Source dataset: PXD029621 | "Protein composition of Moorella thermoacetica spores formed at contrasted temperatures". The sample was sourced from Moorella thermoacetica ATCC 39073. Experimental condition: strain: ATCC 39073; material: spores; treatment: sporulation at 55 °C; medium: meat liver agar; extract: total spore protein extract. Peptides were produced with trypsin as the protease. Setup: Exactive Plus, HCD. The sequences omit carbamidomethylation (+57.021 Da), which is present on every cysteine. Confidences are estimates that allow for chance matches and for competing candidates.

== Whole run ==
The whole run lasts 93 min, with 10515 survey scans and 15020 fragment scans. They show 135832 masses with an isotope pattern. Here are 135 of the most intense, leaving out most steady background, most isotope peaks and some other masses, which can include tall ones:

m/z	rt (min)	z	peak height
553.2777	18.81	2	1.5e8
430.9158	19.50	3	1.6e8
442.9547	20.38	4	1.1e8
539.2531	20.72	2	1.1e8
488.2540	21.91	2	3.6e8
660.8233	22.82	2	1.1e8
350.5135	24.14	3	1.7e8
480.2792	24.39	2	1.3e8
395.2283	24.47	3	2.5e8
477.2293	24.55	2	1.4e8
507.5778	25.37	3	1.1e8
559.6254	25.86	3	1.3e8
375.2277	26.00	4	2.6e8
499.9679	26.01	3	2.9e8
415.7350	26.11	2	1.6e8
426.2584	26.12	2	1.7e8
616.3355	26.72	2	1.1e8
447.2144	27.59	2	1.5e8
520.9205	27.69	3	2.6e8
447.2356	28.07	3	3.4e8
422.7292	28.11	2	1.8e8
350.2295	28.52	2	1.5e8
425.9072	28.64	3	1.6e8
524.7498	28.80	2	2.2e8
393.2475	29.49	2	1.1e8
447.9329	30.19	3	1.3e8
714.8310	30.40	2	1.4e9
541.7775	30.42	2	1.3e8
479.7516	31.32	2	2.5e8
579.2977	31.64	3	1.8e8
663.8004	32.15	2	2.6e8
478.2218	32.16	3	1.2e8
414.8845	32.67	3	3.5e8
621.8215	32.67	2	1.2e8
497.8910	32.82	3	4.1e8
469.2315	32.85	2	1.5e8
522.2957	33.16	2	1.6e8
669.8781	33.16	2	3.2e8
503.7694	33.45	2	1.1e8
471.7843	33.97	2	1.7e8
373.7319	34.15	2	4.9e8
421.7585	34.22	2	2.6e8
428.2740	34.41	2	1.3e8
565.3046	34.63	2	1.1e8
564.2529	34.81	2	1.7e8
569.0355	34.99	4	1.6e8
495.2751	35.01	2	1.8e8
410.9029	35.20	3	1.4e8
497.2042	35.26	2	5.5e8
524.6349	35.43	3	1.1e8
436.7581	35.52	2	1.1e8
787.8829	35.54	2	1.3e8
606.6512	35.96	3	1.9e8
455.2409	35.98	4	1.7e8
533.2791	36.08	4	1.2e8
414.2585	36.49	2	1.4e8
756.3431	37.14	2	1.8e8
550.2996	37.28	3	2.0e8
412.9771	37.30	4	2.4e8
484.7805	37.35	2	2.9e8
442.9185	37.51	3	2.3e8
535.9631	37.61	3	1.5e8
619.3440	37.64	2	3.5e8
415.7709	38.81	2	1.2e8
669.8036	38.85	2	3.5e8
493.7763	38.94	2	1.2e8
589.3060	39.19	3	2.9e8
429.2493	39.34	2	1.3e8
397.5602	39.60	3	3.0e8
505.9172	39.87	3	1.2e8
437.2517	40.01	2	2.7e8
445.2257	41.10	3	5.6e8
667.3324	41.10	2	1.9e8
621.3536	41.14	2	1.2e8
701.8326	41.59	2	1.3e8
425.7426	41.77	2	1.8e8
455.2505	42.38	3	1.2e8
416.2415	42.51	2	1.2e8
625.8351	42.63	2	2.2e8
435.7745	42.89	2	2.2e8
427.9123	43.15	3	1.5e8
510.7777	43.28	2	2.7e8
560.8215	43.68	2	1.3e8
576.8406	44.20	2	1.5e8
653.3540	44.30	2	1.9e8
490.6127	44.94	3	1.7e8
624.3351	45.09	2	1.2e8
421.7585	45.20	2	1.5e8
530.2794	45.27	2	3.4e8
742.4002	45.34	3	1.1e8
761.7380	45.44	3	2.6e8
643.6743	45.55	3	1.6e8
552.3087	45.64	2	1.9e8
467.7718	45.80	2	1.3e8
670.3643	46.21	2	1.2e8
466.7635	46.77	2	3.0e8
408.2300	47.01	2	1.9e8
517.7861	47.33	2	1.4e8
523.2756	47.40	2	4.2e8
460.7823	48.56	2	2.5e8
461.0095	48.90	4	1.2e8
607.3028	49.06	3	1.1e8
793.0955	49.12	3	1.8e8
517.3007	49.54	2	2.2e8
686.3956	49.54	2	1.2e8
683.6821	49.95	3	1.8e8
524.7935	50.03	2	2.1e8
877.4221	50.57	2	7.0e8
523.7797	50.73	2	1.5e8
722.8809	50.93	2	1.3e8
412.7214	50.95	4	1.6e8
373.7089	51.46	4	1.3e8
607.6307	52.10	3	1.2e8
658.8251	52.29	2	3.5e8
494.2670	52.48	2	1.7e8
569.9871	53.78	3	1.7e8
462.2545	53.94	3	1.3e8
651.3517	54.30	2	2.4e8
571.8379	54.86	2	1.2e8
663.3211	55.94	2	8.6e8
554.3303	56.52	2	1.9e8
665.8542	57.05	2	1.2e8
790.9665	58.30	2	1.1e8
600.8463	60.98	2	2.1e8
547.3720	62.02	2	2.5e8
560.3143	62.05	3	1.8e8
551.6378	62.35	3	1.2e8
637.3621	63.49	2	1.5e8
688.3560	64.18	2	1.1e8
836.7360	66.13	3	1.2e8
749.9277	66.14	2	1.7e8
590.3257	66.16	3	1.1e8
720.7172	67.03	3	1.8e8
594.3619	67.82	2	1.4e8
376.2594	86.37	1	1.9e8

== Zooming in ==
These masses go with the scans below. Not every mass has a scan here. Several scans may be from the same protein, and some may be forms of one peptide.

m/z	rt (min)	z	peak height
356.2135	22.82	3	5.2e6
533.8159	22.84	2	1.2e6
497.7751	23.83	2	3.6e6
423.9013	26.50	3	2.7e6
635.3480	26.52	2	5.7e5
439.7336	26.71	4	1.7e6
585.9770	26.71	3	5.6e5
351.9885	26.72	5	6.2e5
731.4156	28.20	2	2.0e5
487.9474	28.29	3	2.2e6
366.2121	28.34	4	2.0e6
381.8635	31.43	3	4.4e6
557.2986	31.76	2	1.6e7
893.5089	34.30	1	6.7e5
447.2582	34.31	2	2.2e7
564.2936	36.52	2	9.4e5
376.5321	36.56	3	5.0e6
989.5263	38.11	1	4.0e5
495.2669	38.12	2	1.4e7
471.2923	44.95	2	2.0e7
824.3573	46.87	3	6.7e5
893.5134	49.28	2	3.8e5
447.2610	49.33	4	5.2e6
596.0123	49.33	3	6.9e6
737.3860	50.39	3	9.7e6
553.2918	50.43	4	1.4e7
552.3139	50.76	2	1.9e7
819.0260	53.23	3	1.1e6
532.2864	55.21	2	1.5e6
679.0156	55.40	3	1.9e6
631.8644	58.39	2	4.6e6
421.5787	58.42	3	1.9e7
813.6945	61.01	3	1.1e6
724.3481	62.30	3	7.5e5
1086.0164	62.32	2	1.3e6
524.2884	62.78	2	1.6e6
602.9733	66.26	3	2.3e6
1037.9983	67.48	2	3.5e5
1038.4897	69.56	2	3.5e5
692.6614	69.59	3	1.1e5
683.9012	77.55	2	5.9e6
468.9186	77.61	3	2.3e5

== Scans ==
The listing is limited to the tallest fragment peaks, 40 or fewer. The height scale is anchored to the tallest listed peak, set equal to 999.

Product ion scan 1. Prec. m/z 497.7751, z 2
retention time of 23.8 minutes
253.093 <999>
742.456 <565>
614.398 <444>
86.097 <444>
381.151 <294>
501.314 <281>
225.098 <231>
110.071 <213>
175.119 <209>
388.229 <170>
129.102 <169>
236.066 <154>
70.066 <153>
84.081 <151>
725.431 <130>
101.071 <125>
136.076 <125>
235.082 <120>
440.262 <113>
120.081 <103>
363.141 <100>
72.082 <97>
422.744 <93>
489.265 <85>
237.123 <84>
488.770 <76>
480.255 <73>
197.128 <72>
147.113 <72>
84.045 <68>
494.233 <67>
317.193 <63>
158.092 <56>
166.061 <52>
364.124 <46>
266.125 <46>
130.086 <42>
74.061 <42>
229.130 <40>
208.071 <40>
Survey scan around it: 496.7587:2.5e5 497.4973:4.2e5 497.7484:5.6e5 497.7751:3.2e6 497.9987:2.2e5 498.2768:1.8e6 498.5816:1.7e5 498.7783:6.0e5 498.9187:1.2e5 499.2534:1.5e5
Best match: DHQLLAAAR (99%)
Peaks accounted for: 175.119 = y1; 317.193 = y3; 388.229 = y4; 501.314 = y5; 614.398 = y6; 742.456 = y7; 440.262 = y8++; 253.093 = b2; 381.151 = b3; 494.233 = b4; 158.092 = y1-NH3; 229.130 = y2-NH3; 725.431 = y7-NH3; 235.082 = b2-H2O; 363.141 = b3-H2O; 364.124 = b3-NH3; 225.098 = a2; 488.770 = prec-H2O++; 489.265 = prec-NH3++; 266.125 = internal HQ; 84.045 = immonium Q-NH3; 86.097 = immonium L/I; 101.071 = immonium Q; 110.071 = immonium H

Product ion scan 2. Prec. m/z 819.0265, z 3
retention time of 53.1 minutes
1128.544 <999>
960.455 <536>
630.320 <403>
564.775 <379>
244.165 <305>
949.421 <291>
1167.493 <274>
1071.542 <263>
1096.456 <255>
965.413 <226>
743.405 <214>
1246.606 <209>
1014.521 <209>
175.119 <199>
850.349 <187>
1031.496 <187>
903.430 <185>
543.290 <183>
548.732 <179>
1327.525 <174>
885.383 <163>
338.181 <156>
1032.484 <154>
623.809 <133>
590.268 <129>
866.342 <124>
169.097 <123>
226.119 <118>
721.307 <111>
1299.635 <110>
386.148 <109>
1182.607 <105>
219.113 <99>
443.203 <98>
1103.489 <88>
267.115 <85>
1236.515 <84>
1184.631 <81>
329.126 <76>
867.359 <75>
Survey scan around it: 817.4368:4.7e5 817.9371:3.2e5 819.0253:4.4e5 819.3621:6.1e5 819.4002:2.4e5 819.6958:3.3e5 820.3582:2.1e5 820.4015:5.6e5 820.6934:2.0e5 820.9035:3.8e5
Best match: ASFHFMEVM[Oxidation]ACPAGCLSGGGQPK (95%)
Peaks accounted for: 244.165 = y2; 543.290 = y6; 630.320 = y7; 743.405 = y8; 903.430 = y9; 960.455 = y10; 1031.496 = y11; 1128.544 = y12; 564.775 = y12++; 443.203 = b4; 590.268 = b5; 721.307 = b6; 850.349 = b7; 949.421 = b8; 1096.456 = b9; 548.732 = b9++; 1167.493 = b10; 1327.525 = b11; 1103.489 = b10-CH4SO; 169.097 = internal PA; 226.119 = internal QP; 329.126 = internal ACP; 386.148 = internal CPAG

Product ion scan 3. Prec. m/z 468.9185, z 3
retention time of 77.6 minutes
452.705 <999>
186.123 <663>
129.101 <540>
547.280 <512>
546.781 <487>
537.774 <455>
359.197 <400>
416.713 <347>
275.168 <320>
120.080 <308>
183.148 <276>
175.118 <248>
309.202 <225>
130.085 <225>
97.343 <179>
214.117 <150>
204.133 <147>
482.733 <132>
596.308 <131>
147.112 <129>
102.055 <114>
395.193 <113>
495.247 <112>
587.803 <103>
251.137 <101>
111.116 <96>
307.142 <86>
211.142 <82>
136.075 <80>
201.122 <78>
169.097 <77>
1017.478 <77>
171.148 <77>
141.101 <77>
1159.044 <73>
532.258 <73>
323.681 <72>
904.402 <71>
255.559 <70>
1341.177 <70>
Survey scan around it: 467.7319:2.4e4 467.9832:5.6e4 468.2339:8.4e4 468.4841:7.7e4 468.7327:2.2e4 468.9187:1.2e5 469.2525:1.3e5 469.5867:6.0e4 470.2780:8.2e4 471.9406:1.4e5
Best match: NVVPILDDLIAGK with a calcium ion in place of two protons (+37.947 Da); the site is not settled (90%)
Peaks accounted for: 147.112 = y1; 204.133 = y2; 275.168 = y3; 546.781 = y10++; 596.308 = y11++; 214.117 = b2; 904.402 = b8; 1017.478 = b9; 129.101 = y1-H2O; 130.085 = y1-NH3; 537.774 = y10-H2O++; 587.803 = y11-NH3++; 186.123 = a2; 547.280 = y10++ isotope

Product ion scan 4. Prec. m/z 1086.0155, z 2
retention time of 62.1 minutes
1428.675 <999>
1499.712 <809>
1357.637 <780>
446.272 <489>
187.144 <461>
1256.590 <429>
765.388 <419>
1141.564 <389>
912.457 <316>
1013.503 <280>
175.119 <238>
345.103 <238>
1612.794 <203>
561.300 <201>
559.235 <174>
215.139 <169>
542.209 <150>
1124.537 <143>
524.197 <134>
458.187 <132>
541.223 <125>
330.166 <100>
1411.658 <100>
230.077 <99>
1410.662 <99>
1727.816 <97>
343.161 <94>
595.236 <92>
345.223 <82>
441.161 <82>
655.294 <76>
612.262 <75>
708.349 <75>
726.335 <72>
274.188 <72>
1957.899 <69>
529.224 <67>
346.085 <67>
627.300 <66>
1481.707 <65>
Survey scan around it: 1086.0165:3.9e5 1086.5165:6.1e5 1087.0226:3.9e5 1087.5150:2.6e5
Best match: TIDNDLAATDQTFGFDTAVR (99%)
Peaks accounted for: 175.119 = y1; 274.188 = y2; 345.223 = y3; 446.272 = y4; 561.300 = y5; 765.388 = y7; 912.457 = y8; 1013.503 = y9; 1141.564 = y10; 1256.590 = y11; 1357.637 = y12; 1428.675 = y13; 1499.712 = y14; 1612.794 = y15; 1727.816 = y16; 215.139 = b2; 330.166 = b3; 559.235 = b5; 1124.537 = y10-NH3; 1410.662 = y13-H2O; 1411.658 = y13-NH3; 1481.707 = y14-H2O; 541.223 = b5-H2O; 542.209 = b5-NH3; 655.294 = b6-NH3; 726.335 = b7-NH3; 187.144 = a2; 230.077 = internal DN; 343.161 = internal IDN; 345.103 = internal DND; 458.187 = internal IDND

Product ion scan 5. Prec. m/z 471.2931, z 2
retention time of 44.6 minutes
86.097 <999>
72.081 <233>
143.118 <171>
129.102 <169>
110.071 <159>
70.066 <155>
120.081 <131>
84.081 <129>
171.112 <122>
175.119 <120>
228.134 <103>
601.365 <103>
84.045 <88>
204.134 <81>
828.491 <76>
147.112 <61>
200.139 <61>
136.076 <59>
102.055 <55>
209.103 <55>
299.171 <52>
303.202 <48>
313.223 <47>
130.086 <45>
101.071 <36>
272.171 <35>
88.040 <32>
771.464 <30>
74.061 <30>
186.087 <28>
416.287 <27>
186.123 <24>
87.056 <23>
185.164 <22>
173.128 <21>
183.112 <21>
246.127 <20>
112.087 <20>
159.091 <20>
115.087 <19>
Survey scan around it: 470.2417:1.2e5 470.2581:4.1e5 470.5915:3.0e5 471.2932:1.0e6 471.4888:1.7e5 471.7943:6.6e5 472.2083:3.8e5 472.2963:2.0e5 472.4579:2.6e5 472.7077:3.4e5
Best match: LGGIGQLVGK (99%)
Peaks accounted for: 147.112 = y1; 204.134 = y2; 303.202 = y3; 416.287 = y4; 601.365 = y6; 771.464 = y8; 828.491 = y9; 171.112 = b2; 228.134 = b3; 129.102 = y1-H2O; 130.086 = y1-NH3; 186.123 = y2-H2O; 143.118 = a2; 200.139 = a3; 186.087 = internal GQ; 299.171 = internal IGQ; 72.081 = immonium V; 84.045 = immonium Q-NH3; 84.081 = immonium K-NH3; 86.097 = immonium L/I; 101.071 = immonium Q

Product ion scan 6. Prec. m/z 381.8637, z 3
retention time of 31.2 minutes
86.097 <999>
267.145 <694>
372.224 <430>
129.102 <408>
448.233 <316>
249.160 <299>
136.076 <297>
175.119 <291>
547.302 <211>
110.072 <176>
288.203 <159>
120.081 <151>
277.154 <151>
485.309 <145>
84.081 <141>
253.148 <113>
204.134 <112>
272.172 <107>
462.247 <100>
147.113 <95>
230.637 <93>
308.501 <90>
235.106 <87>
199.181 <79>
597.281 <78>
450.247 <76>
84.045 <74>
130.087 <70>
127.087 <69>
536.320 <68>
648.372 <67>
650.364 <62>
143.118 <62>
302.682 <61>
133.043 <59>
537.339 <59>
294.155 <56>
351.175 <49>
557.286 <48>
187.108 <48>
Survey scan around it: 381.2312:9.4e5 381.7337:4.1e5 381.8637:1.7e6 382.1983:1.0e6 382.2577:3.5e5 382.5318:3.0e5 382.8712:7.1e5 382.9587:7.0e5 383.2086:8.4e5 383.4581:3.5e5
Best match: GVHGVM[Oxidation]VCLR (99%)
Peaks accounted for: 175.119 = y1; 288.203 = y2; 448.233 = y3; 547.302 = y4; 294.155 = b3; 351.175 = b4; 450.247 = b5; 597.281 = b6; 129.102 = a2; 86.097 = immonium L/I; 110.072 = immonium H; 133.043 = immonium C(cam)

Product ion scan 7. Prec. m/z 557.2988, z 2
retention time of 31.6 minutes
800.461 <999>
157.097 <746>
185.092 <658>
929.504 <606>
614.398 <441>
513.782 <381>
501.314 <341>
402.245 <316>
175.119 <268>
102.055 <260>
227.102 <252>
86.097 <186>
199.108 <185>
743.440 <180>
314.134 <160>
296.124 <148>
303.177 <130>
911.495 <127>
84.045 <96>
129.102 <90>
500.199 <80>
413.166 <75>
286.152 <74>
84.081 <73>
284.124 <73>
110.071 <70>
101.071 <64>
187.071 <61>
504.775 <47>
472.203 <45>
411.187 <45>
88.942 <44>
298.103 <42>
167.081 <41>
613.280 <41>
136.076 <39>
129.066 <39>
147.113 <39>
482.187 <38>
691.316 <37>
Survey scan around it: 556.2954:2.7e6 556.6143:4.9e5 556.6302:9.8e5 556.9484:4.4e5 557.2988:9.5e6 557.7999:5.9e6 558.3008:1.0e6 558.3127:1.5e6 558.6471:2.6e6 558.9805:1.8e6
Best match: SPEGELVVQR (99%)
Peaks accounted for: 175.119 = y1; 303.177 = y2; 402.245 = y3; 501.314 = y4; 614.398 = y5; 743.440 = y6; 800.461 = y7; 929.504 = y8; 513.782 = y9++; 185.092 = b2; 314.134 = b3; 500.199 = b5; 613.280 = b6; 286.152 = y2-NH3; 911.495 = y8-H2O; 504.775 = y9-H2O++; 167.081 = b2-H2O; 296.124 = b3-H2O; 482.187 = b5-H2O; 157.097 = a2; 472.203 = a5; 187.071 = internal EG; 199.108 = internal PE-CO; 227.102 = internal PE; 284.124 = internal PEG; 413.166 = internal PEGE; 84.045 = immonium E-H2O; 86.097 = immonium L/I; 101.071 = immonium Q; 102.055 = immonium E

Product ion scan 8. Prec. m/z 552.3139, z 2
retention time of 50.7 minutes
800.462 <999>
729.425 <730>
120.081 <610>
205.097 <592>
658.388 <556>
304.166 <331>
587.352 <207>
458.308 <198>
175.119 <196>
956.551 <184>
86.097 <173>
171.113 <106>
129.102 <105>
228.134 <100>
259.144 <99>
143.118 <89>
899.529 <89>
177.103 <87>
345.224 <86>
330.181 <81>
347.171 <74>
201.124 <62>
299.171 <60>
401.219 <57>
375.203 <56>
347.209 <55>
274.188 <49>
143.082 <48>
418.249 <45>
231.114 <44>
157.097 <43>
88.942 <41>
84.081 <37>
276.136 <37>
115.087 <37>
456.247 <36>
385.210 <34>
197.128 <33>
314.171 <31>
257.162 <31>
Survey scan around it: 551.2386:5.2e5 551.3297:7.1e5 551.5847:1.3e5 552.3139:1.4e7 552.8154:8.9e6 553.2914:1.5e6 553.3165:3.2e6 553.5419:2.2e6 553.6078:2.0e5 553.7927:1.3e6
Best match: FGVAAAELAVR (99%)
Peaks accounted for: 175.119 = y1; 274.188 = y2; 345.224 = y3; 458.308 = y4; 587.352 = y5; 658.388 = y6; 729.425 = y7; 800.462 = y8; 899.529 = y9; 956.551 = y10; 205.097 = b2; 304.166 = b3; 375.203 = b4; 257.162 = y2-NH3; 177.103 = a2; 347.209 = a4; 115.087 = internal AA-CO; 129.102 = internal GV-CO; 143.082 = internal AA; 143.118 = internal VA-CO; 157.097 = internal GV; 171.113 = internal VA; 228.134 = internal GVA; 299.171 = internal GVAA; 314.171 = internal AEL; 385.210 = internal AAEL; 86.097 = immonium L/I; 120.081 = immonium F

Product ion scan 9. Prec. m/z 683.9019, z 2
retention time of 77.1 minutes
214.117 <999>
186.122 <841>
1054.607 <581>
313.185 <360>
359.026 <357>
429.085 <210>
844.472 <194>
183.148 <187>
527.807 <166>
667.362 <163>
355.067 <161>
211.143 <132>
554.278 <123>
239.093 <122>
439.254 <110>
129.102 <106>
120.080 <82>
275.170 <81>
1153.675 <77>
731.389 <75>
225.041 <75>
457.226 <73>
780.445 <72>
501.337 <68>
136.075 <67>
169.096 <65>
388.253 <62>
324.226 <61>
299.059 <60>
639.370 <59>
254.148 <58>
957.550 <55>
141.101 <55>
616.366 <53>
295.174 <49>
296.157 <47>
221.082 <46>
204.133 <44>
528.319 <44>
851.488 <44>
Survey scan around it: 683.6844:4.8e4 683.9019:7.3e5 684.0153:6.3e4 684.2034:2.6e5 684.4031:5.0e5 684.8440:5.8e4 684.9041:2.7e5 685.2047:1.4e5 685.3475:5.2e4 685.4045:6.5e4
Against scan 3, the neutral mass is about 37.94 Da lighter. The peaks in common include scan 3's b2, y2 and y3. Shifted by that mass, divided by the ion's charge: that scan's y10++ to 527.807.
Best match: NVVPILDDLIAGK (99%)
Peaks accounted for: 204.133 = y2; 275.170 = y3; 388.253 = y4; 501.337 = y5; 616.366 = y6; 731.389 = y7; 844.472 = y8; 957.550 = y9; 1054.607 = y10; 527.807 = y10++; 1153.675 = y11; 214.117 = b2; 313.185 = b3; 129.102 = y1-H2O; 295.174 = b3-H2O; 296.157 = b3-NH3; 186.122 = a2; 183.148 = internal PI-CO; 211.143 = internal PI; 324.226 = internal PIL; 439.254 = internal PILD; 457.226 = internal ILDD; 554.278 = internal PILDD; 667.362 = internal PILDDL

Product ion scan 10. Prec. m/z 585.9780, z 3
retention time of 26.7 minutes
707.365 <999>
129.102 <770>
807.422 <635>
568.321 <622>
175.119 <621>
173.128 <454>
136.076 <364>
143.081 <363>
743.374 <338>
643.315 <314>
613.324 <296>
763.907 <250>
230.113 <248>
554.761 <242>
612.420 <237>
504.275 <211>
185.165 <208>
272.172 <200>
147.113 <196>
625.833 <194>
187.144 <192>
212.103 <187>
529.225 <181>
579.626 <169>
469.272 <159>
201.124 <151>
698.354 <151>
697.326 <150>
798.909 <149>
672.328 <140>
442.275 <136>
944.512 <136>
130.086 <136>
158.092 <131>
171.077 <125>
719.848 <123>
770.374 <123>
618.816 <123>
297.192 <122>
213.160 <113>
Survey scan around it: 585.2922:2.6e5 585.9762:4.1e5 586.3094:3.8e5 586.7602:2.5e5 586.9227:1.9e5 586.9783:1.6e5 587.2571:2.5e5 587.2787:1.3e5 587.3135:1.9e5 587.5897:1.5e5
Best match: AASIYN[Deamidated]HDRDLPVRK (99%)
Peaks accounted for: 147.113 = y1; 612.420 = y5; 442.275 = y7++; 568.321 = y9++; 625.833 = y10++; 707.365 = y11++; 763.907 = y12++; 807.422 = y13++; 143.081 = b2; 230.113 = b3; 129.102 = y1-H2O; 130.086 = y1-NH3; 698.354 = y11-H2O++; 798.909 = y13-NH3++; 212.103 = b3-H2O; 173.128 = internal SI-CO; 201.124 = internal SI; 136.076 = immonium Y

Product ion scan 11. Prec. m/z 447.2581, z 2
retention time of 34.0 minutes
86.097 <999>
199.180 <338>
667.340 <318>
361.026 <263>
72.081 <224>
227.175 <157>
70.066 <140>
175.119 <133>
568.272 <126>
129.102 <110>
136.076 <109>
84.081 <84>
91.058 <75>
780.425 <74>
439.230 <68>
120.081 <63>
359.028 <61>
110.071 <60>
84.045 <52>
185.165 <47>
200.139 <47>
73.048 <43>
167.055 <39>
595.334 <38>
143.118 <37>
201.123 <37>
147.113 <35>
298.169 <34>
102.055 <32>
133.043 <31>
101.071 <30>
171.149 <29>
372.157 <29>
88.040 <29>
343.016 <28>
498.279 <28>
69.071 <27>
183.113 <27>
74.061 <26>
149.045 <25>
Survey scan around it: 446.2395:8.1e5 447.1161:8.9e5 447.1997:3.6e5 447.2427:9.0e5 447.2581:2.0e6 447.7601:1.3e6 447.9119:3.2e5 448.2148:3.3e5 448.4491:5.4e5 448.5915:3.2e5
Best match: ILVETYR (99%)
Peaks accounted for: 175.119 = y1; 439.230 = y3; 568.272 = y4; 667.340 = y5; 780.425 = y6; 227.175 = b2; 199.180 = a2; 72.081 = immonium V; 74.061 = immonium T; 84.045 = immonium E-H2O; 86.097 = immonium L/I; 102.055 = immonium E; 136.076 = immonium Y

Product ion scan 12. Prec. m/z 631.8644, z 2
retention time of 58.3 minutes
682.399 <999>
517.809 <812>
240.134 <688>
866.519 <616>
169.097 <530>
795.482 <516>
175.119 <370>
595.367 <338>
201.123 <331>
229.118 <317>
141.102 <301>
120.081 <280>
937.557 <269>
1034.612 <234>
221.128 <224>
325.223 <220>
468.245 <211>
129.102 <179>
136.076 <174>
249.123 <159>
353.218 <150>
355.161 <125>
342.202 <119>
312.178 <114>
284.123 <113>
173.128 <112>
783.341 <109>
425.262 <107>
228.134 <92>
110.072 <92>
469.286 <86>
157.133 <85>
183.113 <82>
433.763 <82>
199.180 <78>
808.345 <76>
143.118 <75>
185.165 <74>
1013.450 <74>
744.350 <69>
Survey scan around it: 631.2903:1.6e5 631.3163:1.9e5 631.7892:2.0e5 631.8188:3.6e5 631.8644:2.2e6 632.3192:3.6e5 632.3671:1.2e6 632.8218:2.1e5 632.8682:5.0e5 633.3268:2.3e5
Best match: LDPAAISGLLHR (99%)
Peaks accounted for: 175.119 = y1; 312.178 = y2; 425.262 = y3; 595.367 = y5; 682.399 = y6; 795.482 = y7; 866.519 = y8; 433.763 = y8++; 937.557 = y9; 469.286 = y9++; 1034.612 = y10; 517.809 = y10++; 229.118 = b2; 468.245 = b5; 201.123 = a2; 141.102 = internal PA-CO; 169.097 = internal PA; 240.134 = internal PAA; 284.123 = internal DPA; 353.218 = internal PAAI; 355.161 = internal DPAA; 110.072 = immonium H

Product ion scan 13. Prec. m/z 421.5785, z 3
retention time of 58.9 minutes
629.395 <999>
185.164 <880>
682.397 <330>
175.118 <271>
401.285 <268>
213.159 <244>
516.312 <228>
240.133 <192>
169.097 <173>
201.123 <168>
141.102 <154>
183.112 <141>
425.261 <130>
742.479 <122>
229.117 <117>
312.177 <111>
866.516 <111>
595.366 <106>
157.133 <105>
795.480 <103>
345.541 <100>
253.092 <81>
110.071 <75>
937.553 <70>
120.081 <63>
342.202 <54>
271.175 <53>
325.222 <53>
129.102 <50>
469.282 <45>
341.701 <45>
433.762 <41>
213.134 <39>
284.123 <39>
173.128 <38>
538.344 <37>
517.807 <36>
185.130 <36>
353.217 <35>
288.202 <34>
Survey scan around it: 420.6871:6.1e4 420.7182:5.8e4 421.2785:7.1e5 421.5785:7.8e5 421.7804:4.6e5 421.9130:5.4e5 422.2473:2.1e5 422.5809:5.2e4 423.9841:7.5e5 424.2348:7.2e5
The same neutral mass as scan 12, at another charge. Shared peaks include that scan's y5, y6, y7, y8, y8++, y9, y9++ and y10++.
Best match: LDPAAISGLLHR (99%)
Peaks accounted for: 175.118 = y1; 312.177 = y2; 425.261 = y3; 213.134 = y3++; 538.344 = y4; 595.366 = y5; 682.397 = y6; 341.701 = y6++; 795.480 = y7; 866.516 = y8; 433.762 = y8++; 937.553 = y9; 469.282 = y9++; 517.807 = y10++; 345.541 = y10+++; 229.117 = b2; 201.123 = a2; 240.133 = internal PAA; 284.123 = internal DPA; 353.217 = internal PAAI; 110.071 = immonium H

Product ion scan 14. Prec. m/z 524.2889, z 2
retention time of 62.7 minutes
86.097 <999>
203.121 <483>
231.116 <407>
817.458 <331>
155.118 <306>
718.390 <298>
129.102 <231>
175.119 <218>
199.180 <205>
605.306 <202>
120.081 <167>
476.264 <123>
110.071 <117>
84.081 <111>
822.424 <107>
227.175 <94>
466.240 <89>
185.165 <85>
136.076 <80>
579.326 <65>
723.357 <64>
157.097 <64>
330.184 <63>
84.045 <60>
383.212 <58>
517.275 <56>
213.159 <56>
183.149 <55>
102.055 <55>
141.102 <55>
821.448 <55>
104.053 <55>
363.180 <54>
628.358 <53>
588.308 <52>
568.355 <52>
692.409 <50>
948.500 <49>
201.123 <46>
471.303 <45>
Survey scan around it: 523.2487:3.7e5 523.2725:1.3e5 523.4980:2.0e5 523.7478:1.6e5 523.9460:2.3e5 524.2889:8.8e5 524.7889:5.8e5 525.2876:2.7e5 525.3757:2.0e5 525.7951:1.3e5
Best match: VMVLELMGR (99%)
Peaks accounted for: 175.119 = y1; 363.180 = y3; 476.264 = y4; 605.306 = y5; 718.390 = y6; 817.458 = y7; 948.500 = y8; 231.116 = b2; 330.184 = b3; 466.240 = y8-NH3++; 203.121 = a2; 185.165 = internal VL-CO; 213.159 = internal VL; 84.045 = immonium E-H2O; 86.097 = immonium L/I; 102.055 = immonium E; 104.053 = immonium M

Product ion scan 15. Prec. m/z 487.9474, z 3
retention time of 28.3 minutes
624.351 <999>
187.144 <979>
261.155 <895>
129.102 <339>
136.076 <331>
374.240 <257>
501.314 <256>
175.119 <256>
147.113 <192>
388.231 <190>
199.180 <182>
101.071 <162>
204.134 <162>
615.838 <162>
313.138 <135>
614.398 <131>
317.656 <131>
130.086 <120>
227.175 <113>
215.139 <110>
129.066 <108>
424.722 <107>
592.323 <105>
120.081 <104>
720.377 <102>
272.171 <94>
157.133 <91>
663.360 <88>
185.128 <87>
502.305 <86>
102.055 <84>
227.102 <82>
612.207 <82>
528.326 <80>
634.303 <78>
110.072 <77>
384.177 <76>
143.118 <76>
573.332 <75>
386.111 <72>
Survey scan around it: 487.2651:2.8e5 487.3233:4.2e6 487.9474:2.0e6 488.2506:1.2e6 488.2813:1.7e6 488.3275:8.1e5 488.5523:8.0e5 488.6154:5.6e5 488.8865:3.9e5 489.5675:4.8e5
Compared with scan 1, the neutral mass is about 467.28 Da heavier. Shared peaks include that scan's y1, y4, y5 and y6. Shifted by that mass: scan 1's b2 to 720.377 (b6 here).
Best match: TIPRDHQLLAAAR (99%)
Peaks accounted for: 175.119 = y1; 388.231 = y4; 501.314 = y5; 614.398 = y6; 624.351 = y11++; 215.139 = b2; 720.377 = b6; 424.722 = b7++; 615.838 = y11-NH3++; 187.144 = a2; 157.133 = internal LA-CO; 185.128 = internal LA; 199.180 = internal LL-CO; 227.175 = internal LL; 634.303 = internal PRDHQ; 101.071 = immonium Q; 110.072 = immonium H

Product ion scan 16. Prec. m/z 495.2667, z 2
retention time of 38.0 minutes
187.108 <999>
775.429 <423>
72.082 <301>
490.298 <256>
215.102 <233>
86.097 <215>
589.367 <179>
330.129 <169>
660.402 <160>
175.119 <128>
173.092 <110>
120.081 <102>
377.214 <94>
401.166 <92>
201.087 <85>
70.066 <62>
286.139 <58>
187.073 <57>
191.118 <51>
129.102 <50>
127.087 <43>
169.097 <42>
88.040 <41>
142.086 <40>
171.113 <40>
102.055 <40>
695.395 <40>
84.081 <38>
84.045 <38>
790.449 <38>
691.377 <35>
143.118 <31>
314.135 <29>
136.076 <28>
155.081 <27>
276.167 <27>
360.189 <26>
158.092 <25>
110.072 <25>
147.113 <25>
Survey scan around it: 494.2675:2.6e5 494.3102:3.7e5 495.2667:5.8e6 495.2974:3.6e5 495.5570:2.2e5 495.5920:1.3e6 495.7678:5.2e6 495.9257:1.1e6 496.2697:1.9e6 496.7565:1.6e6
Best match: DVDAVLTTR (99%)
Peaks accounted for: 175.119 = y1; 276.167 = y2; 377.214 = y3; 490.298 = y4; 589.367 = y5; 660.402 = y6; 775.429 = y7; 215.102 = b2; 330.129 = b3; 401.166 = b4; 158.092 = y1-NH3; 360.189 = y3-NH3; 88.040 = a1; 187.108 = a2; 143.118 = internal AV-CO; 171.113 = internal AV; 187.073 = internal DA; 286.139 = internal VDA; 72.082 = immonium V; 86.097 = immonium L/I

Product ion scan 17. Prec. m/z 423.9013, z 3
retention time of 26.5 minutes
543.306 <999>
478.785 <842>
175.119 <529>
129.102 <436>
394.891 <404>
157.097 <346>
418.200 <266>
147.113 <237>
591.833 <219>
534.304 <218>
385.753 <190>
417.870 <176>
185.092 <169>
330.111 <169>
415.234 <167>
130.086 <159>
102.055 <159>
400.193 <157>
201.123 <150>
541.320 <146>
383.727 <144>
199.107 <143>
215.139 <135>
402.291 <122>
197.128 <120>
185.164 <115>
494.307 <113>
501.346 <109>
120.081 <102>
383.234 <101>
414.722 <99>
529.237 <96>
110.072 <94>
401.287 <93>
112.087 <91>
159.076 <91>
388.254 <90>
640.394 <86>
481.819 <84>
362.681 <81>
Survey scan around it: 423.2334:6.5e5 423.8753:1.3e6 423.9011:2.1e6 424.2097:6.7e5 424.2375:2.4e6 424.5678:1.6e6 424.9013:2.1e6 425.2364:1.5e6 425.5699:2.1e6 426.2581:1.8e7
Relative to scan 7, the neutral mass is about 156.10 Da heavier. The peaks in common include scan 7's b2 and y1. Shifted by that mass, divided by the ion's charge: that scan's y9++ to 591.833 (y10++ here).
Best match: SPEGELVVQRR (99%)
Peaks accounted for: 175.119 = y1; 385.753 = y6++; 478.785 = y8++; 543.306 = y9++; 591.833 = y10++; 394.891 = y10+++; 185.092 = b2; 541.320 = y4-NH3; 640.394 = y5-NH3; 534.304 = y9-H2O++; 157.097 = a2; 102.055 = immonium E; 112.087 = immonium R-NH3

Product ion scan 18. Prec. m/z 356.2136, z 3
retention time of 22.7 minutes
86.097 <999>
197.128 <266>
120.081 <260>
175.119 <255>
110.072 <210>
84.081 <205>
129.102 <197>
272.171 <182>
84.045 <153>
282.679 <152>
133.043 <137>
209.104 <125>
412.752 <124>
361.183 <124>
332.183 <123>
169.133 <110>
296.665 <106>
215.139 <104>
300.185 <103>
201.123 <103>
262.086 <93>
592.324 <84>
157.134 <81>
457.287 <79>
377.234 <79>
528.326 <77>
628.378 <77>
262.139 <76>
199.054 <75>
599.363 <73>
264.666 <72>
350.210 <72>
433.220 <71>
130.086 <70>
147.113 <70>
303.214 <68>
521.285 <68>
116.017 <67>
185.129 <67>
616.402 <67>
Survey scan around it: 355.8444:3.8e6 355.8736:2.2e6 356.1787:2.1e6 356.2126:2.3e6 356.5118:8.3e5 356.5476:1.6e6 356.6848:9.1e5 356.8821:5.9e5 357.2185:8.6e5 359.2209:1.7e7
Best match: ELAHLIKDK (99%)
Peaks accounted for: 147.113 = y1; 262.139 = y2; 616.402 = y5; 377.234 = y6++; 412.752 = y7++; 129.102 = y1-H2O; 130.086 = y1-NH3; 433.220 = b4-H2O; 215.139 = a2; 350.210 = prec-H2O+++; 84.045 = immonium E-H2O; 84.081 = immonium K-NH3; 86.097 = immonium L/I; 110.072 = immonium H

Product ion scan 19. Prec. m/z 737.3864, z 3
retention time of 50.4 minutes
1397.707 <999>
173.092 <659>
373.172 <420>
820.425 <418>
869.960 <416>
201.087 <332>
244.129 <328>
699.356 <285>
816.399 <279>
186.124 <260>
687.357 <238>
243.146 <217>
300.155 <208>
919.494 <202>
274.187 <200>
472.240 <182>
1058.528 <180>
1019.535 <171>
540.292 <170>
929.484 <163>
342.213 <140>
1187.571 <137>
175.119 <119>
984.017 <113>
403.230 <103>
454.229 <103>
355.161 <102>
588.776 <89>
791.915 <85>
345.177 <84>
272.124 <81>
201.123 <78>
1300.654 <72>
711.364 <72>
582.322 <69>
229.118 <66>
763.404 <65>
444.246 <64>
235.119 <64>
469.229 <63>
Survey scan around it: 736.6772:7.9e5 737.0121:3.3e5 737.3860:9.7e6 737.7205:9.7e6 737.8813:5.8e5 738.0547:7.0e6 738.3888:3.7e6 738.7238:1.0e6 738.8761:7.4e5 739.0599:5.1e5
Best match: TAAEVVGGKPLEEIEFHEVR (99%)
Peaks accounted for: 175.119 = y1; 274.187 = y2; 403.230 = y3; 540.292 = y4; 687.357 = y5; 816.399 = y6; 929.484 = y7; 1058.528 = y8; 1187.571 = y9; 1300.654 = y10; 1397.707 = y11; 699.356 = y11++; 763.404 = y12++; 791.915 = y13++; 820.425 = y14++; 869.960 = y15++; 919.494 = y16++; 984.017 = y17++; 1019.535 = y18++; 173.092 = b2; 244.129 = b3; 373.172 = b4; 472.240 = b5; 355.161 = b4-H2O; 454.229 = b5-H2O; 345.177 = a4; 444.246 = a5; 186.124 = internal GK; 201.087 = internal AE; 201.123 = internal EV-CO; 229.118 = internal EV; 243.146 = internal GGK; 272.124 = internal AAE; 300.155 = internal AEV; 342.213 = internal VGGK; 469.229 = internal PLEE

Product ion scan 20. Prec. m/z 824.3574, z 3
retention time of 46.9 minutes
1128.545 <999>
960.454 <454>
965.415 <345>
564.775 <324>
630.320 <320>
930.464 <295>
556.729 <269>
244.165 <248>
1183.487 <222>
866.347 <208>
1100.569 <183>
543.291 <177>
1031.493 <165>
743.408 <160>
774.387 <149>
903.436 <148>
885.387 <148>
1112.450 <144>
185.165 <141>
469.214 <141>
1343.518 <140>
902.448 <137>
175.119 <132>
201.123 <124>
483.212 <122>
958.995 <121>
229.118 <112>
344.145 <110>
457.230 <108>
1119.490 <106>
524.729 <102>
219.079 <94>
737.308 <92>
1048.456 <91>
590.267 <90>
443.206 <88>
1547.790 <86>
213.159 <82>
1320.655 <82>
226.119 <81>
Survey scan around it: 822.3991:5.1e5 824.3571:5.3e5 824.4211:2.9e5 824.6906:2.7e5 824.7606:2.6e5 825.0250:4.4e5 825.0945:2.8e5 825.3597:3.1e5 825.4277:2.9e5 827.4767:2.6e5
Compared with scan 2, this peptide measures about 15.99 Da heavier. Shared peaks include that scan's y6, y7, y8, y9, y10, y11, y12 and y12++. Moved by the same mass, divided by the ion's charge: that scan's b6 to 737.308, b7 to 866.347, b8 to 965.415, b9 to 1112.450, b9++ to 556.729.
Best match: ASFHFM[Oxidation]EVM[Oxidation]ACPAGCLSGGGQPK (99%)
Peaks accounted for: 244.165 = y2; 543.291 = y6; 630.320 = y7; 743.408 = y8; 903.436 = y9; 960.454 = y10; 1031.493 = y11; 1128.545 = y12; 564.775 = y12++; 443.206 = b4; 590.267 = b5; 737.308 = b6; 866.347 = b7; 965.415 = b8; 483.212 = b8++; 1112.450 = b9; 556.729 = b9++; 1183.487 = b10; 1343.518 = b11; 1048.456 = b9-CH4SO; 1119.490 = b10-CH4SO; 201.123 = internal LS; 219.079 = internal M[Oxidation]A; 226.119 = internal QP; 229.118 = internal EV

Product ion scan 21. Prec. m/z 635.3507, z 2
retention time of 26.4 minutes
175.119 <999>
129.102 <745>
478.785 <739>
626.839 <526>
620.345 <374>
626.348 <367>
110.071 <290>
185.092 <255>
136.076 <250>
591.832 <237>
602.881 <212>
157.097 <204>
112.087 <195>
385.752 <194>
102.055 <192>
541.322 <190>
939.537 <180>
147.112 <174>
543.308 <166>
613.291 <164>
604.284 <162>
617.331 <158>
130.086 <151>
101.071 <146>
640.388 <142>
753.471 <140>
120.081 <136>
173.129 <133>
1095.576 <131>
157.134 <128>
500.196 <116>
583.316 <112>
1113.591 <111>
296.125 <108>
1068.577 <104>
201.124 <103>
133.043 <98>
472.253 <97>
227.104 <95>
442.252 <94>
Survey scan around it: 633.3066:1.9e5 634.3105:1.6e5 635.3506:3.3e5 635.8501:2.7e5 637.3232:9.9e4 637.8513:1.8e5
Same neutral mass as scan 17, at another charge and at about the same time. Recurring here: that scan's b2, y1, y6++, y8++, y9++ and y10++.
Best match: SPEGELVVQRR (99%)
Peaks accounted for: 175.119 = y1; 385.752 = y6++; 478.785 = y8++; 543.308 = y9++; 591.832 = y10++; 185.092 = b2; 500.196 = b5; 613.291 = b6; 1095.576 = b10; 442.252 = y3-NH3; 541.322 = y4-NH3; 640.388 = y5-NH3; 753.471 = y6-NH3; 939.537 = y8-NH3; 1068.577 = y9-NH3; 583.316 = y10-NH3++; 296.125 = b3-H2O; 157.097 = a2; 626.348 = prec-H2O++; 626.839 = prec-NH3++; 227.104 = internal PE; 101.071 = immonium Q; 102.055 = immonium E; 112.087 = immonium R-NH3

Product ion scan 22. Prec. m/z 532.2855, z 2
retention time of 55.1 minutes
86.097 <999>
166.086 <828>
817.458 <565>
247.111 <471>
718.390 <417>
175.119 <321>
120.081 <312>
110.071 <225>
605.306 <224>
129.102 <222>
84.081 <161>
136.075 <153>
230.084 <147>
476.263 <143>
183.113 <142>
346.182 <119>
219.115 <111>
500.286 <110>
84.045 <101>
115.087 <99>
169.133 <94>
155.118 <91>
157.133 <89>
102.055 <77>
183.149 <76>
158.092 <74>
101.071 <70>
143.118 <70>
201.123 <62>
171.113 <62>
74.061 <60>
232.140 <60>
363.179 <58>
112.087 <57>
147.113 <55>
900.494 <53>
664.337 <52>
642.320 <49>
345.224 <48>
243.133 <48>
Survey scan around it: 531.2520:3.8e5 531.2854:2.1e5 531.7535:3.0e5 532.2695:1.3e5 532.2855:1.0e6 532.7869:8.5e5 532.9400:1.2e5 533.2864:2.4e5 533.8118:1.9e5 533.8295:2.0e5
Relative to scan 14, the neutral mass is about 15.99 Da heavier. Recurring here: scan 14's y1, y3, y4, y5, y6 and y7. Moved by the same mass: scan 14's b2 to 247.111, b3 to 346.182.
Best match: VM[Oxidation]VLELMGR (99%)
Peaks accounted for: 175.119 = y1; 232.140 = y2; 363.179 = y3; 476.263 = y4; 605.306 = y5; 718.390 = y6; 817.458 = y7; 247.111 = b2; 346.182 = b3; 158.092 = y1-NH3; 900.494 = y8-CH4SO; 183.113 = b2-CH4SO; 219.115 = a2; 500.286 = prec-CH4SO++; 243.133 = internal LE; 84.045 = immonium E-H2O; 86.097 = immonium L/I; 102.055 = immonium E; 112.087 = immonium R-NH3

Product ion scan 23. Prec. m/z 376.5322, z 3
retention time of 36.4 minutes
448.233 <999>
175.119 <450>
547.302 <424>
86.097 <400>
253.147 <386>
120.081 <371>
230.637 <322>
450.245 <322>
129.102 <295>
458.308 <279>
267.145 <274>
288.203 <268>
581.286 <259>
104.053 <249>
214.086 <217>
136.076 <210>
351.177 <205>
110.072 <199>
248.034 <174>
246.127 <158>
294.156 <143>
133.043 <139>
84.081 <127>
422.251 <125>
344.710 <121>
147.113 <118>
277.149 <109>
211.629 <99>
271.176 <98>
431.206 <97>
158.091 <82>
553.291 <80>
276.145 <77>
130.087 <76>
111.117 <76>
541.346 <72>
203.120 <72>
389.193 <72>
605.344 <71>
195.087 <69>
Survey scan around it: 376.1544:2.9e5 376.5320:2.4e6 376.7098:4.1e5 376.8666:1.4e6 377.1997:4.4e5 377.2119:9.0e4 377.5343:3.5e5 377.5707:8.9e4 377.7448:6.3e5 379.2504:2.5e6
Against scan 6, this peptide measures about 15.99 Da lighter. The peaks in common include that scan's b3, b4, b5, y1, y2, y3 and y4. Moved by the same mass: that scan's b6 to 581.286.
Best match: GVHGVMVCLR (99%)
Peaks accounted for: 175.119 = y1; 288.203 = y2; 448.233 = y3; 547.302 = y4; 294.156 = b3; 351.177 = b4; 450.245 = b5; 581.286 = b6; 158.091 = y1-NH3; 271.176 = y2-NH3; 431.206 = y3-NH3; 276.145 = b3-H2O; 129.102 = a2; 422.251 = a5; 553.291 = a6; 195.087 = internal HG; 86.097 = immonium L/I; 104.053 = immonium M; 110.072 = immonium H; 133.043 = immonium C(cam)

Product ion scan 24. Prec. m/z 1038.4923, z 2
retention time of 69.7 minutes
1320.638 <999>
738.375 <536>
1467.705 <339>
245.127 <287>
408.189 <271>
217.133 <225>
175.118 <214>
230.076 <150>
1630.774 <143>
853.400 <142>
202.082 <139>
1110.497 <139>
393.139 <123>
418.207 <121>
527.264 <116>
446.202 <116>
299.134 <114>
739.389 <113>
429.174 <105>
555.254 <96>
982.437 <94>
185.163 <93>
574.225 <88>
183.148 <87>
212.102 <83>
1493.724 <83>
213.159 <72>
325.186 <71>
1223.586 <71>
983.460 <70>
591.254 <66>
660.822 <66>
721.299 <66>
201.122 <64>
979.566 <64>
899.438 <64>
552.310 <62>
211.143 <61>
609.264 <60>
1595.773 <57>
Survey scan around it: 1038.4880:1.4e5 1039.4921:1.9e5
Best match: SNPFYFPIQEN[Deamidated]GETIYR (99%)
Peaks accounted for: 175.118 = y1; 552.310 = y4; 738.375 = y6; 982.437 = y8; 1110.497 = y9; 1320.638 = y11; 660.822 = y11++; 1467.705 = y12; 1630.774 = y13; 202.082 = b2; 299.134 = b3; 446.202 = b4; 609.264 = b5; 429.174 = b4-NH3; 591.254 = b5-H2O; 418.207 = a4; 183.148 = internal PI-CO; 211.143 = internal PI; 212.102 = internal NP; 217.133 = internal PF-CO; 245.127 = internal PF; 408.189 = internal PFY; 555.254 = internal PFYF

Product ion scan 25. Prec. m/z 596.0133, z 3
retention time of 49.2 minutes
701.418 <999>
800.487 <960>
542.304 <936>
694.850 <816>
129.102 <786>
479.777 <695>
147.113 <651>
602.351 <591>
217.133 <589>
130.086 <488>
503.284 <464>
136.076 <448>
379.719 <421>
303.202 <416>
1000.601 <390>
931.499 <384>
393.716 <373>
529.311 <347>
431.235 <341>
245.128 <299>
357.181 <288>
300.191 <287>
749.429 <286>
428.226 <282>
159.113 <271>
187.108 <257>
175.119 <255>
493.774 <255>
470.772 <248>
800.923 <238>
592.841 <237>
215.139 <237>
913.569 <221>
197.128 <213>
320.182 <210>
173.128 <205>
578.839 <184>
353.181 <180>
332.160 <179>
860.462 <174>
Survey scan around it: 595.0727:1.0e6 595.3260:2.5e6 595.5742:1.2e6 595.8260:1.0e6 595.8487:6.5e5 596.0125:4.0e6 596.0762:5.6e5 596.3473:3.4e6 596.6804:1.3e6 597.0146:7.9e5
Best match: RAEGKPFSIVVVAEGVK (99%)
Peaks accounted for: 147.113 = y1; 303.202 = y3; 503.284 = y5; 602.351 = y6; 701.418 = y7; 800.487 = y8; 913.569 = y9; 1000.601 = y10; 542.304 = b5; 320.182 = b6++; 393.716 = b7++; 493.774 = b9++; 592.841 = b11++; 129.102 = y1-H2O; 130.086 = y1-NH3; 428.226 = b8-H2O++; 217.133 = internal PF-CO; 245.128 = internal PF; 300.191 = internal SIV; 332.160 = internal PFS

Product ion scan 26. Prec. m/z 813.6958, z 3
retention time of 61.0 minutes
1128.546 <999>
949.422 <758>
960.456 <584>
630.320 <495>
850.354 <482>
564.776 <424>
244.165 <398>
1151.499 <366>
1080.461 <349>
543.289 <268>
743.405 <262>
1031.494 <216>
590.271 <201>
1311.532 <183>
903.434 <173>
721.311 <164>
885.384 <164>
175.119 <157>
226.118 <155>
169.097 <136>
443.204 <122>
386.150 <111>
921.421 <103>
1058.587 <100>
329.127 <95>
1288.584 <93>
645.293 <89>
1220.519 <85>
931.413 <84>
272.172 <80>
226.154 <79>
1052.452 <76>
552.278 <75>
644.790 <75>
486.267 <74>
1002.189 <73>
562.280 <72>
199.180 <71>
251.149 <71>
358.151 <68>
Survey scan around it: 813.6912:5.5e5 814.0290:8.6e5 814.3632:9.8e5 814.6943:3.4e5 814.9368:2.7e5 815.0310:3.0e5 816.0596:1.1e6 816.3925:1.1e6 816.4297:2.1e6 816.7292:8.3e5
Relative to scan 2, the neutral mass is about 15.99 Da lighter. The peaks in common include scan 2's y6, y7, y8, y9, y10, y11, y12 and y12++. Shifted by that mass: scan 2's b9 to 1080.461, b10 to 1151.499, b11 to 1311.532.
Best match: ASFHFMEVMACPAGCLSGGGQPK (99%)
Peaks accounted for: 244.165 = y2; 486.267 = y5; 543.289 = y6; 630.320 = y7; 743.405 = y8; 903.434 = y9; 960.456 = y10; 1031.494 = y11; 1128.546 = y12; 564.776 = y12++; 1288.584 = y13; 644.790 = y13++; 443.204 = b4; 590.271 = b5; 721.311 = b6; 850.354 = b7; 949.422 = b8; 1080.461 = b9; 1151.499 = b10; 1311.532 = b11; 226.154 = y2-H2O; 931.413 = b8-H2O; 562.280 = a5; 169.097 = internal PA; 226.118 = internal QP; 329.127 = internal ACP; 386.150 = internal CPAG; 645.293 = y13++ isotope

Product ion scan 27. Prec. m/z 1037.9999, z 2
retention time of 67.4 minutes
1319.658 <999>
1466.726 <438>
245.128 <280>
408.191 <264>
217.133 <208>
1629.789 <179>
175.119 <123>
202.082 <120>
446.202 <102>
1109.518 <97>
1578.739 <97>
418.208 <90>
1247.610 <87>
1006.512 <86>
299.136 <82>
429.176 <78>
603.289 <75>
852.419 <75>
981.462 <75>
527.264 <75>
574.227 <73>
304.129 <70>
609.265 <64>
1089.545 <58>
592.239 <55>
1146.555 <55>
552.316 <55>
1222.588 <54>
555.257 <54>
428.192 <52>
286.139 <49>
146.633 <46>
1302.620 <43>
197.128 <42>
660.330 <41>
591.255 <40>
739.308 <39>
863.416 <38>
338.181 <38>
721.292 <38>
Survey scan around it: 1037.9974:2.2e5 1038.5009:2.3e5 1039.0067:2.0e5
Against scan 24, this peptide measures about 0.98 Da lighter. Shared peaks include that scan's b2, b3, b4, b5, y1 and y4. Moved by the same mass, divided by the ion's charge: scan 24's y8 to 981.462, y9 to 1109.518, y11 to 1319.658, y11++ to 660.330, y12 to 1466.726.
Best match: SNPFYFPIQENGETIYR (99%)
Peaks accounted for: 175.119 = y1; 338.181 = y2; 552.316 = y4; 852.419 = y7; 981.462 = y8; 1109.518 = y9; 1319.658 = y11; 660.330 = y11++; 1466.726 = y12; 1629.789 = y13; 202.082 = b2; 299.136 = b3; 446.202 = b4; 609.265 = b5; 603.289 = y10-NH3++; 1302.620 = y11-NH3; 428.192 = b4-H2O; 429.176 = b4-NH3; 591.255 = b5-H2O; 592.239 = b5-NH3; 739.308 = b6-NH3; 418.208 = a4; 217.133 = internal PF-CO; 245.128 = internal PF; 408.191 = internal PFY; 555.257 = internal PFYF

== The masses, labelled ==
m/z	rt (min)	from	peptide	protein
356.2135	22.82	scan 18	ELAHLIKDK	Ferredoxin hydrogenase (Q2RHA6)
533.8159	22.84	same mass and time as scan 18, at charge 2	ELAHLIKDK	Ferredoxin hydrogenase (Q2RHA6)
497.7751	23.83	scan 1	DHQLLAAAR	pfkA
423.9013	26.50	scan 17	SPEGELVVQRR	pfkA
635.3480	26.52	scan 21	SPEGELVVQRR	pfkA
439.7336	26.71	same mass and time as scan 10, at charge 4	AASIYN[Deamidated]HDRDLPVRK	Ferredoxin hydrogenase (Q2RHA6)
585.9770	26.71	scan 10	AASIYN[Deamidated]HDRDLPVRK	Ferredoxin hydrogenase (Q2RHA6)
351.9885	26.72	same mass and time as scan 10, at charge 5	AASIYN[Deamidated]HDRDLPVRK	Ferredoxin hydrogenase (Q2RHA6)
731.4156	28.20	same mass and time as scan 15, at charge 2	TIPRDHQLLAAAR	pfkA
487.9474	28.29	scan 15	TIPRDHQLLAAAR	pfkA
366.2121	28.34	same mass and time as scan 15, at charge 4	TIPRDHQLLAAAR	pfkA
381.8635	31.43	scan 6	GVHGVM[Oxidation]VCLR	pfkA
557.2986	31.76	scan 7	SPEGELVVQR	pfkA
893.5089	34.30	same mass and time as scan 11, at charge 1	ILVETYR	Ferredoxin hydrogenase (Q2RHA6)
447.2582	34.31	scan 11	ILVETYR	Ferredoxin hydrogenase (Q2RHA6)
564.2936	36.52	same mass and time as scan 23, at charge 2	GVHGVMVCLR	pfkA
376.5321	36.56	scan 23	GVHGVMVCLR	pfkA
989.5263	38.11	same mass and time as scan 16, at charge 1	DVDAVLTTR	Ferredoxin hydrogenase (Q2RHA6)
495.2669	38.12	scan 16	DVDAVLTTR	Ferredoxin hydrogenase (Q2RHA6)
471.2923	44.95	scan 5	LGGIGQLVGK	pfkA
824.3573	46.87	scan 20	ASFHFM[Oxidation]EVM[Oxidation]ACPAGCLSGGGQPK	Ferredoxin hydrogenase (Q2RHA6)
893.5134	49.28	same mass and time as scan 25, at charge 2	RAEGKPFSIVVVAEGVK	pfkA
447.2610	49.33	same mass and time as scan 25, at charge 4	RAEGKPFSIVVVAEGVK	pfkA
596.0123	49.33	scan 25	RAEGKPFSIVVVAEGVK	pfkA
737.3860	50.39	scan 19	TAAEVVGGKPLEEIEFHEVR	Ferredoxin hydrogenase (Q2RHA6)
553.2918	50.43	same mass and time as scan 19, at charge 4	TAAEVVGGKPLEEIEFHEVR	Ferredoxin hydrogenase (Q2RHA6)
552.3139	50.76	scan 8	FGVAAAELAVR	pfkA
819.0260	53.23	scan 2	ASFHFMEVM[Oxidation]ACPAGCLSGGGQPK	Ferredoxin hydrogenase (Q2RHA6)
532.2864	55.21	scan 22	VM[Oxidation]VLELMGR	pfkA
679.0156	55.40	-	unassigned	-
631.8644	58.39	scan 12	LDPAAISGLLHR	pfkA
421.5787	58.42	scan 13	LDPAAISGLLHR	pfkA
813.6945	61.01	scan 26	ASFHFMEVMACPAGCLSGGGQPK	Ferredoxin hydrogenase (Q2RHA6)
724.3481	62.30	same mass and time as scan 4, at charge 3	TIDNDLAATDQTFGFDTAVR	pfkA
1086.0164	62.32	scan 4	TIDNDLAATDQTFGFDTAVR	pfkA
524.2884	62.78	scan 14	VMVLELMGR	pfkA
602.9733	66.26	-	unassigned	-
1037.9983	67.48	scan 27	SNPFYFPIQENGETIYR	pfkA
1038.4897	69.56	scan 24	SNPFYFPIQEN[Deamidated]GETIYR	pfkA
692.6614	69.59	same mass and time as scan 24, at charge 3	SNPFYFPIQEN[Deamidated]GETIYR	pfkA
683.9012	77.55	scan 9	NVVPILDDLIAGK	Ferredoxin hydrogenase (Q2RHA6)
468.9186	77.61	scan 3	NVVPILDDLIAGK with a calcium ion in place of two protons (+37.947 Da) (unlocalised)	Ferredoxin hydrogenase (Q2RHA6)

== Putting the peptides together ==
- Scans 1, 4, 5, 6, 7, 8, 12, 13, 14, 15, 17, 21, 22, 23, 24, 25 and 27: 12 peptides of ATP-dependent 6-phosphofructokinase (pfkA, Q2RHQ0). These scans cover residues 53-64, 75-91, 137-156, 175-183, 221-248, 258-267, 302-322 and 340-352 of its 360 residues.
- Scans 2, 3, 9, 10, 11, 16, 18, 19, 20 and 26: 7 peptides of Ferredoxin hydrogenase (Moth_1883, Q2RHA6). These scans cover residues 254-271, 310-329, 356-398 and 406-420 of its 460 residues.